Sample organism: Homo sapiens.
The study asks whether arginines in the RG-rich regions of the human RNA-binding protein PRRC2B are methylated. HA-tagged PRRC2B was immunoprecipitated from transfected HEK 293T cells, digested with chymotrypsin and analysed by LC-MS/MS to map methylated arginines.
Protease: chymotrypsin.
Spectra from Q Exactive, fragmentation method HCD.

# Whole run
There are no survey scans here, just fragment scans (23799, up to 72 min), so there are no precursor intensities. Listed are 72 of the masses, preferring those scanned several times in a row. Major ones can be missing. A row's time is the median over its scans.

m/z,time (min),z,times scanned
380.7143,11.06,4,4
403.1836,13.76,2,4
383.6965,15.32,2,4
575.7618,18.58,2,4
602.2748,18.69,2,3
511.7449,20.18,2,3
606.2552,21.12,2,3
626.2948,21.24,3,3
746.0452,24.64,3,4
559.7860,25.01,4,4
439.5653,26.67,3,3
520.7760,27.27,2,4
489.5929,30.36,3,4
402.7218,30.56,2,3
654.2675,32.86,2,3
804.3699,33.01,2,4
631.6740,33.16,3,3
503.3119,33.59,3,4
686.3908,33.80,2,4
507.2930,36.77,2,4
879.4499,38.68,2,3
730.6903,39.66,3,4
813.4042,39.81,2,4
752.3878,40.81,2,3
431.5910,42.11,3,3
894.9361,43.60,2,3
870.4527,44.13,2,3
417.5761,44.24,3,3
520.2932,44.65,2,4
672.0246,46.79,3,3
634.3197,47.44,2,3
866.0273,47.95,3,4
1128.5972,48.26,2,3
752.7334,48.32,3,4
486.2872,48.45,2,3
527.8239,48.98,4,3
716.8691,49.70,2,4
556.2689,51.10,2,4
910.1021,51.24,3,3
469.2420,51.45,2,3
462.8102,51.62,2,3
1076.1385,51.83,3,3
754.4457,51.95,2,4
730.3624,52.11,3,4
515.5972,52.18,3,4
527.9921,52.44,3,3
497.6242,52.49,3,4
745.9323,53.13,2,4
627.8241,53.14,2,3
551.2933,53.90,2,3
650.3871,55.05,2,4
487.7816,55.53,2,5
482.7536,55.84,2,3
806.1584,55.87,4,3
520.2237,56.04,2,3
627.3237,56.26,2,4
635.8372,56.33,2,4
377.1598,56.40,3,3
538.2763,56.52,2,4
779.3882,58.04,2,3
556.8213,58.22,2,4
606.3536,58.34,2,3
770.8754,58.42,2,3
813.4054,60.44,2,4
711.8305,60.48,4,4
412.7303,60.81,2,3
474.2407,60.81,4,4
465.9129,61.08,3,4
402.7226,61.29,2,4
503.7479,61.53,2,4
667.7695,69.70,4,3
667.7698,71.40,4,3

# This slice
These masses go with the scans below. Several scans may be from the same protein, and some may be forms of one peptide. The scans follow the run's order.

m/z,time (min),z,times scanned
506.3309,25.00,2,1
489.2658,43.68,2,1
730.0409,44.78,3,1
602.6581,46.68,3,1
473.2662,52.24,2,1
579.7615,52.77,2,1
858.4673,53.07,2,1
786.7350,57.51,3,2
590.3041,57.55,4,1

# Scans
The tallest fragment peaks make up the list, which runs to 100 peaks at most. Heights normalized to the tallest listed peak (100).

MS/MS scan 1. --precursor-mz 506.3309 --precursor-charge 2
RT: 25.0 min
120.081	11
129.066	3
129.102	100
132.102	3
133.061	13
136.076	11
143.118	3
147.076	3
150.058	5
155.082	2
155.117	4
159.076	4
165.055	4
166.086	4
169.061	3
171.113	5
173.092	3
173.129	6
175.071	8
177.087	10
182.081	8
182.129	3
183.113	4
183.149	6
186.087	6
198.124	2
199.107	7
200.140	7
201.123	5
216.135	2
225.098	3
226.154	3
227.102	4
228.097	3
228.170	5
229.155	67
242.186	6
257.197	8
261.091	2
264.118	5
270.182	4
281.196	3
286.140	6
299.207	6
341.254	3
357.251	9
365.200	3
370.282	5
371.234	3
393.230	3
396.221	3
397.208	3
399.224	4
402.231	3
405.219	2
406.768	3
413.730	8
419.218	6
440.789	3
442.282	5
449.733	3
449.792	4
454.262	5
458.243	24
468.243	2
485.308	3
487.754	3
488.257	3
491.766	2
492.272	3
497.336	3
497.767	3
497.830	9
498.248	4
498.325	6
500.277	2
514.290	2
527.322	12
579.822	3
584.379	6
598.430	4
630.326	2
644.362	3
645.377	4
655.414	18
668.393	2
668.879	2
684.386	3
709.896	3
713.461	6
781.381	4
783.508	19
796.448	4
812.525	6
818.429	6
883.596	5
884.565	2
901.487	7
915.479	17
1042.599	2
Leading candidate: KAVDIKKPL
Est. probability: 99%
Other candidates: nothing close
Annotated peaks:
  229.16 y2
  783.51 b7
  655.41 b6
  527.32 b5
  357.25 y3
  199.11 b4-NH3++
  200.14 b2
  812.53 y7
  713.46 y6
  286.14 int(AVD)
  299.21 b3
  442.28 y8++
  370.28 int(IKK)
  183.11 b2-NH3
  399.22 int(AVDI)
  598.43 y5
  406.77 y7++
  132.10 y1
  397.21 b4-NH3
  440.79 b8++
  485.31 int(DIKK)
  281.20 b3-H2O
  396.22 b4-H2O
  182.13 b2-H2O

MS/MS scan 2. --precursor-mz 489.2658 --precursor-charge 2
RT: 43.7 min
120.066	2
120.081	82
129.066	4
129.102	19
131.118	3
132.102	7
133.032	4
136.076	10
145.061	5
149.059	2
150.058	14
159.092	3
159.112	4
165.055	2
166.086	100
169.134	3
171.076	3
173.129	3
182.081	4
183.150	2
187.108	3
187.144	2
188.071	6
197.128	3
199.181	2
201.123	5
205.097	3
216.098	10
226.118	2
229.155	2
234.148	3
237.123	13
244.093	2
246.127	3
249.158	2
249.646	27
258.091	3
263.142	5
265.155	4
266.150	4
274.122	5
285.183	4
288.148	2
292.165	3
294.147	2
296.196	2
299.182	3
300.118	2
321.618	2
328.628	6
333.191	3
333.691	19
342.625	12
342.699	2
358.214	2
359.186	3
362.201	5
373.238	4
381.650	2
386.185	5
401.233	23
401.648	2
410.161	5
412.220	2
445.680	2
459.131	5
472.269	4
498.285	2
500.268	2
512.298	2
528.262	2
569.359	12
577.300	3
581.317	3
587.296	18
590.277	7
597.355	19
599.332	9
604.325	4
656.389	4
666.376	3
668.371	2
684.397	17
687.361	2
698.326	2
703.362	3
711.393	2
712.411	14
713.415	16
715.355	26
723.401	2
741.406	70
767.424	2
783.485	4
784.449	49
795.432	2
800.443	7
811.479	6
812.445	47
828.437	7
Leading candidate: RMLPVSGAF
Est. probability: 99%
Other candidates: nothing close
Annotated peaks:
  166.09 y1
  120.08 imm(F)
  741.41 b7
  784.45 a8
  812.45 b8
  249.65 b4++
  401.23 b3
  333.69 b6-H2O++
  597.36 b5
  713.42 a7
  237.12 y2
  569.36 a5
  216.10 int(SGA)
  145.06 int(SG)
  362.20 b7-H2O++
  159.11 int(VS-CO)
  373.24 a3
  129.07 int(GA)
  197.13 int(PV)
  299.18 b5++
  169.13 int(PV-CO)
  666.38 b6-H2O
  187.11 int(VS)
  577.30 y6
  288.15 b2
  294.15 y3
  723.40 b7-H2O
  498.29 b4
  342.70 b6++
  412.22 int(PVSGA)

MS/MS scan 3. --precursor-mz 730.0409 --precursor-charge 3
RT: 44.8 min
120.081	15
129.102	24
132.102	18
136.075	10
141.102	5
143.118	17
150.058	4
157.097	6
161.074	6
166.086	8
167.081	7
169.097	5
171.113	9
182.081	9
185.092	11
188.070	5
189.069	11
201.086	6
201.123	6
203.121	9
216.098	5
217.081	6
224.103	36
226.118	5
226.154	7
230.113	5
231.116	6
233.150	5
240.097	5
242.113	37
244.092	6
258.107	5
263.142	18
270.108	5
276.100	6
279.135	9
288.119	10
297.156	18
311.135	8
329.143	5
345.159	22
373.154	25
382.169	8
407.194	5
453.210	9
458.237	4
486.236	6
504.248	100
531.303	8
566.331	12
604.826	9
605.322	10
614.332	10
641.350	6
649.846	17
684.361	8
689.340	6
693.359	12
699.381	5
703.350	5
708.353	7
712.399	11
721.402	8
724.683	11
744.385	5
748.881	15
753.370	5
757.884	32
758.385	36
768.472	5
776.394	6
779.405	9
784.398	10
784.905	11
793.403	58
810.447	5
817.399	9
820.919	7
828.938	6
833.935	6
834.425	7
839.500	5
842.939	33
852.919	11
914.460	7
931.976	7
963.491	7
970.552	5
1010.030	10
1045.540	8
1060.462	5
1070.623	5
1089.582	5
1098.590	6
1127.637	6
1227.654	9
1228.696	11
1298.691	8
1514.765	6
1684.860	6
Leading candidate: AVKIRAEAMQEASEAVPSGML
Est. probability: 99%
Other candidates: nothing close
Annotated peaks:
  504.25 y5
  793.40 b15++
  242.11 int(PSG)
  758.39 b14++ iso1
  224.10 int(PSG-H2O)
  842.94 b16++
  757.88 b14++
  373.15 int(PSGM)
  132.10 y1
  263.14 y2
  649.85 b12++
  143.12 a2
  748.88 b14-H2O++
  693.36 b13++
  185.09 int(PS)
  784.91 b15-H2O++ iso1
  189.07 int(GM)
  614.33 b11++
  288.12 int(EAS)
  605.32 b11-H2O++
  784.40 b15-H2O++
  1227.65 b11
  171.11 b2
  1298.69 b12
  311.14 int(QEA-H2O)
  684.36 b13-H2O++
  834.43 b16-NH3++
  167.08 int(PS-H2O)
  963.49 b19++
  276.10 int(SGM)
  161.07 int(GM-CO)
  1514.77 b14
  157.10 int(PS-CO)
  217.08 int(SE)
  1684.86 b16
  833.94 b16-H2O++
  486.24 y5-H2O
  201.09 int(AE)
  141.10 b3-H2O++
  768.47 b7
  839.50 b8
  230.11 int(QE-CO)
  329.14 int(QEA)
  258.11 int(QE)
  970.55 b9
  240.10 int(QE-H2O)
  407.19 y4
  270.11 int(EAS-H2O)

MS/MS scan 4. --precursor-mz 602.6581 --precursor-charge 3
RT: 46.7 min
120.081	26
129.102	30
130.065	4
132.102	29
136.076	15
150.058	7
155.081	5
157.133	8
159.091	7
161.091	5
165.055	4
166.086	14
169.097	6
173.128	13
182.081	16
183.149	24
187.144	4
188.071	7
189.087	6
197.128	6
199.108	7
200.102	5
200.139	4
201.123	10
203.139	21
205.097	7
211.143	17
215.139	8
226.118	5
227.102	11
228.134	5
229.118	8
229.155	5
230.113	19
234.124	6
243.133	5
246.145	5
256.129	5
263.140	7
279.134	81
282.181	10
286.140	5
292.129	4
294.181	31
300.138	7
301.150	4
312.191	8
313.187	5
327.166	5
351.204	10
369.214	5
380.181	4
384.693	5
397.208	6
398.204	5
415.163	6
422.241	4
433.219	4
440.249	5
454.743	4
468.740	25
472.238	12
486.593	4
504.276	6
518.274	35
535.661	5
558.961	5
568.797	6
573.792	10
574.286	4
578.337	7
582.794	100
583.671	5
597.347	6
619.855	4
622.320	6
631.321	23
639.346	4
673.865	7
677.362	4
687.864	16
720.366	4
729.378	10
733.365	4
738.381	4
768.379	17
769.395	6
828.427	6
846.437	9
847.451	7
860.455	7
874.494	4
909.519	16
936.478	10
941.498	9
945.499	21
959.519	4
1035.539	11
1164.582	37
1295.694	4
Leading candidate: HTRLMEPAVEPLTQAL
Est. probability: 99%
Other candidates: nothing close
Annotated peaks:
  582.79 b10++
  1164.58 b10
  518.27 b9++
  294.18 int(PLT-H2O)
  132.10 y1
  468.74 b8++
  631.32 b11++
  203.14 y2
  768.38 b6
  687.86 b12++
  1035.54 b9
  729.38 b13-H2O++
  573.79 b10-H2O++
  936.48 b8
  312.19 int(PLT)
  397.21 int(EPAV)
  622.32 b5-NH3
  313.19 y3-H2O
  440.25 int(PLTQ)
  384.69 b6++
  433.22 b7++
  639.35 b5
  301.15 int(TQA)
  574.29 b10-NH3++
  738.38 b13++

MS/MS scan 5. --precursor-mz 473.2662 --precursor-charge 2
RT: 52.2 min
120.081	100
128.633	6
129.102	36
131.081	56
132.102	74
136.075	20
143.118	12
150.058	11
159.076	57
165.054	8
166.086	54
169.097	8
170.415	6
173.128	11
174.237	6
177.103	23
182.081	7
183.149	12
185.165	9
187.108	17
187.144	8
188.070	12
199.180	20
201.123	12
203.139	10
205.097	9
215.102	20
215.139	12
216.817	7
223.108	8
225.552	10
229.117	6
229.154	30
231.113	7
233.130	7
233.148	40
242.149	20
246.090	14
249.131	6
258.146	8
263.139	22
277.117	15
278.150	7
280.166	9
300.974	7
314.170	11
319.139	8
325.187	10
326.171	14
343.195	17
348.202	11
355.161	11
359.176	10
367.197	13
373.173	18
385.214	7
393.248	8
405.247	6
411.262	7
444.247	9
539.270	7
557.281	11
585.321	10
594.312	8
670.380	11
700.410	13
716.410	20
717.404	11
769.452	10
Leading candidate: SAVDVLQTL
Est. probability: 90%
Other candidates: nothing close
Annotated peaks:
  132.10 y1
  159.08 b2
  131.08 a2
  233.15 y2
  373.17 b4
  343.20 y3-H2O
  215.14 y2-H2O
  314.17 int(VDV)
  355.16 b4-H2O
  670.38 y6-H2O
  585.32 b6
  769.45 y7-H2O
  258.15 b3

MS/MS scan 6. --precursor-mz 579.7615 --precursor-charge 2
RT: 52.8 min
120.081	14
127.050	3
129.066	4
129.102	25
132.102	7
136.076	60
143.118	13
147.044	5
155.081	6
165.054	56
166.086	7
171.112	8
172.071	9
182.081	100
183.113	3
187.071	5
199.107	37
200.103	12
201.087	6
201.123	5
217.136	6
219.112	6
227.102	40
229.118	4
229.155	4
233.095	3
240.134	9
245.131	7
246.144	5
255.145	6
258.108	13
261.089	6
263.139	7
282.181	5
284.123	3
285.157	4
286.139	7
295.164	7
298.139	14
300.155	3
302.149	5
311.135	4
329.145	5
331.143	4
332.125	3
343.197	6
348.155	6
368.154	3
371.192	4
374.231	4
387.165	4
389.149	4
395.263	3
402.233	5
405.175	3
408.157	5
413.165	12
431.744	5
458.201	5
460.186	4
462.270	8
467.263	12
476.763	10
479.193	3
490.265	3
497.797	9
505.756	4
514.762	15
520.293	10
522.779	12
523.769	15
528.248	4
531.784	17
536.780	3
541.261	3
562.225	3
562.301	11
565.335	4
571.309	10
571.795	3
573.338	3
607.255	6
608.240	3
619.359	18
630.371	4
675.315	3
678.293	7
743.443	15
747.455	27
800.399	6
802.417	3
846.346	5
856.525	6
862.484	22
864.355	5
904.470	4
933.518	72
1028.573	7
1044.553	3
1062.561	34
Leading candidate: AGAMEFAEGLY
Est. probability: 99%
Other candidates: nothing close
Annotated peaks:
  182.08 y1
  136.08 imm(Y)
  120.08 imm(F)
  258.11 int(AEG)
  200.10 b3
  295.16 y2
  678.29 b7
  607.26 b6
  348.16 int(EFA)
  408.16 int(MEF)
  864.36 b9
  846.35 b9-H2O
  460.19 b5
  371.19 int(AEGL)
  331.14 b4
  129.07 b2
  389.15 int(GAME)
  405.18 int(FAEG)
  300.16 int(EGL)
  479.19 int(AMEF)
  332.13 int(AME)

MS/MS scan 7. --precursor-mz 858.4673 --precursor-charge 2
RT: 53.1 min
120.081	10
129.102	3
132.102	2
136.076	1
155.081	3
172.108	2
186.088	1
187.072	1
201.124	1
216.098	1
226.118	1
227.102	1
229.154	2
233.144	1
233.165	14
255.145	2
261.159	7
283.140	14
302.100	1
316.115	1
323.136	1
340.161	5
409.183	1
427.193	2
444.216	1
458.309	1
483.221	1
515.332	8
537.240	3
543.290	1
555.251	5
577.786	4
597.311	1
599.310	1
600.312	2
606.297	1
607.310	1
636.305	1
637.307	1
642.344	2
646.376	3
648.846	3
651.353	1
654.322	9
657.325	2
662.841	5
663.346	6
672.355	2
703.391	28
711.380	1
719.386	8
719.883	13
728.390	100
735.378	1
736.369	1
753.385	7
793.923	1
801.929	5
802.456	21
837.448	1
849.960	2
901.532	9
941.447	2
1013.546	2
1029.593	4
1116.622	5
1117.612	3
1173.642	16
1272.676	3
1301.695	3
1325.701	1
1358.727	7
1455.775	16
Leading candidate: LFPGQGSQVVGMGRGLL
Est. probability: 99%
Other candidates: nothing close
Annotated peaks:
  728.39 y15++
  703.39 y7
  802.46 y8
  1455.78 y15
  1173.64 y12
  233.17 a2
  283.14 int(PGQ)
  719.88 y15-NH3++
  120.08 imm(F)
  901.53 y9
  515.33 y5
  719.39 y15-H2O++
  1358.73 y14
  261.16 b2
  801.93 y16++
  1116.62 y11
  555.25 int(PGQGSQ)
  340.16 int(PGQG)
  1029.59 y10
  1301.70 y13
  646.38 y6
  155.08 int(PG)
  642.34 y13-H2O++
  132.10 y1
  427.19 int(PGQGS)
  600.31 b6
  1013.55 b10
  849.96 precursor-NH3++
  736.37 b15++
  216.10 int(SQ)
  651.35 y13++
  458.31 y4
  186.09 int(GQ)
  543.29 b5

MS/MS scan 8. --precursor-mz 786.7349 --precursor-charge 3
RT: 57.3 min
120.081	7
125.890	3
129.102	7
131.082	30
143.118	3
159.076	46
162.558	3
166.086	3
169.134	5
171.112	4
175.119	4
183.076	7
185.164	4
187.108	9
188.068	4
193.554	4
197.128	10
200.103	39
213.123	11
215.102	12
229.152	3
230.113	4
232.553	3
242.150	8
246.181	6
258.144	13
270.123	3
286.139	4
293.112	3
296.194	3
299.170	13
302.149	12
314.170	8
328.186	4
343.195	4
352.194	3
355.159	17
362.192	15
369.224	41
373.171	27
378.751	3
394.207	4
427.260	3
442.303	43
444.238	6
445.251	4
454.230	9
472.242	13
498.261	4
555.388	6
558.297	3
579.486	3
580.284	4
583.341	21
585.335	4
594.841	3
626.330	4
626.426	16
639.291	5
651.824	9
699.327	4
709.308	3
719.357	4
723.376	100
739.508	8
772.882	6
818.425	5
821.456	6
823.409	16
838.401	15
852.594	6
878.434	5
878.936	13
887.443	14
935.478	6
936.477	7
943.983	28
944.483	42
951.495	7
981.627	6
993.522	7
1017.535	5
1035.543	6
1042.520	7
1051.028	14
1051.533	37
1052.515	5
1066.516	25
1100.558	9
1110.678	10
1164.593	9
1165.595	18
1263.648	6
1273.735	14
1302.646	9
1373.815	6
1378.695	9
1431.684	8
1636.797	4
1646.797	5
Relative to scan 5, the neutral mass is about 1412.67 Da heavier. Recurring here: that scan's b2, b3, b4 and b6.
Leading candidate: SAVDVLQTLEHVDLDPQEPPR
Est. probability: 99%
Other candidates: nothing close
Annotated peaks:
  723.38 y6
  159.08 b2
  944.48 y16++ iso1
  369.22 y3
  131.08 a2
  943.98 y16++
  373.17 b4
  1066.52 y9
  1165.60 y10
  355.16 b4-H2O
  823.41 y14++
  362.19 y6++
  838.40 y7
  887.44 y15++
  1051.03 y18++
  472.24 b5
  258.14 b3
  878.94 y15-NH3++
  215.10 int(VD)
  187.11 int(VD-CO)
  1302.65 y11
  454.23 b5-H2O
  651.82 y11++
  1100.56 y19++
  1431.68 y12
  242.15 int(LQ)
  314.17 int(VDV)
  951.50 y8
  993.52 y17++
  1042.52 y18-NH3++
  935.48 y16-NH3++
  772.88 y13++
  878.43 y15-H2O++
  818.43 b15++
  498.26 y4
  343.20 int(LQT)
  286.14 int(AVD)
  230.11 int(QT)
  585.34 b6
  328.19 int(DVL)
  175.12 y1
  626.33 y5
  171.11 int(AV)
  143.12 int(AV-CO)
  352.19 y3-NH3

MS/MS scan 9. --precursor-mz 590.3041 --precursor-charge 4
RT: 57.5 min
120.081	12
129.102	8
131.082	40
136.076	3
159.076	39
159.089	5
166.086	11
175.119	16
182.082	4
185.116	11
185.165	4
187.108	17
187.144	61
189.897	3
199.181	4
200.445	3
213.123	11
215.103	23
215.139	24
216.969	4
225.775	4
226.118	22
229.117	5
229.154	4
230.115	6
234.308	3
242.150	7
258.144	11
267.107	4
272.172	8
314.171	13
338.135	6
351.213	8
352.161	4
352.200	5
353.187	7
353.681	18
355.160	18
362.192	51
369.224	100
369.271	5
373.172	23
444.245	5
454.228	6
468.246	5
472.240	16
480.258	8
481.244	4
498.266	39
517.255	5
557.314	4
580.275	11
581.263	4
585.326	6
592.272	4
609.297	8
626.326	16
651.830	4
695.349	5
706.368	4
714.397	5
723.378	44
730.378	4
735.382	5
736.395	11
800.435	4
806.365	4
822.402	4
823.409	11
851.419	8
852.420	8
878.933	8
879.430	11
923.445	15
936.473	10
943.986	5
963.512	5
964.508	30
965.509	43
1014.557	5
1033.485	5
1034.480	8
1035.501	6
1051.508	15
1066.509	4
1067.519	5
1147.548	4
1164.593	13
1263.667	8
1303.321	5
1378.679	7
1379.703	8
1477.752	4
Same neutral mass as scan 8, in a different charge state and at about the same time. Shared peaks include that scan's y4, y5, y6, y6++, y9, y11++, y14++ and y16++.
Leading candidate: SAVDVLQTLEHVDLDPQEPPR
Est. probability: 99%
Other candidates: nothing close
Annotated peaks:
  369.22 y3
  187.14 int(TL-CO)
  362.19 y6++
  723.38 y6
  131.08 a2
  498.27 y4
  159.08 b2
  215.14 int(TL)
  373.17 b4
  215.10 int(VD)
  226.12 int(PQ)
  355.16 b4-H2O
  353.68 y6-NH3++
  187.11 int(VD-CO)
  626.33 y5
  175.12 y1
  472.24 b5
  314.17 int(VDV)
  258.14 b3
  823.41 y14++
  185.12 y3++
  879.43 y15-NH3++ iso1
  272.17 y2
  609.30 y5-NH3
  480.26 y4-H2O
  878.93 y15-NH3++
  351.21 y3-H2O
  353.19 y6-H2O++
  242.15 int(LQ)
  1035.50 b19-NH3++
  230.12 int(QT)
  585.33 b6
  454.23 b5-H2O
  943.99 y16++
  444.25 a5
  229.12 int(DL)
  695.35 b13-H2O++
  1067.52 y9 iso1
  352.20 y3-NH3
  352.16 int(HVD)
  267.11 int(EH)
  481.24 y4-NH3
  651.83 y11++
  1066.51 y9

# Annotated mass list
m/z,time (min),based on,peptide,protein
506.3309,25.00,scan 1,KAVDIKKPL,MCAT
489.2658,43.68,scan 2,RMLPVSGAF,MCAT
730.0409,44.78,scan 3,AVKIRAEAMQEASEAVPSGML,MCAT
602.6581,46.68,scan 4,HTRLMEPAVEPLTQAL,MCAT
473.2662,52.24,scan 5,SAVDVLQTL,MCAT
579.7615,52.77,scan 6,AGAMEFAEGLY,MCAT
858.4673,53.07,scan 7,LFPGQGSQVVGMGRGLL,MCAT
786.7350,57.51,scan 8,SAVDVLQTLEHVDLDPQEPPR,MCAT
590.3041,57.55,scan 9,SAVDVLQTLEHVDLDPQEPPR,MCAT

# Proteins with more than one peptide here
- Scans 1, 2, 3, 4, 5, 6, 7, 8 and 9: 8 peptides of Malonyl-CoA-acyl carrier protein transacylase, mitochondrial (MCAT, Q8IVS2). These scans cover residues 66-82, 163-194, 261-294 and 370-390 of its 390 residues.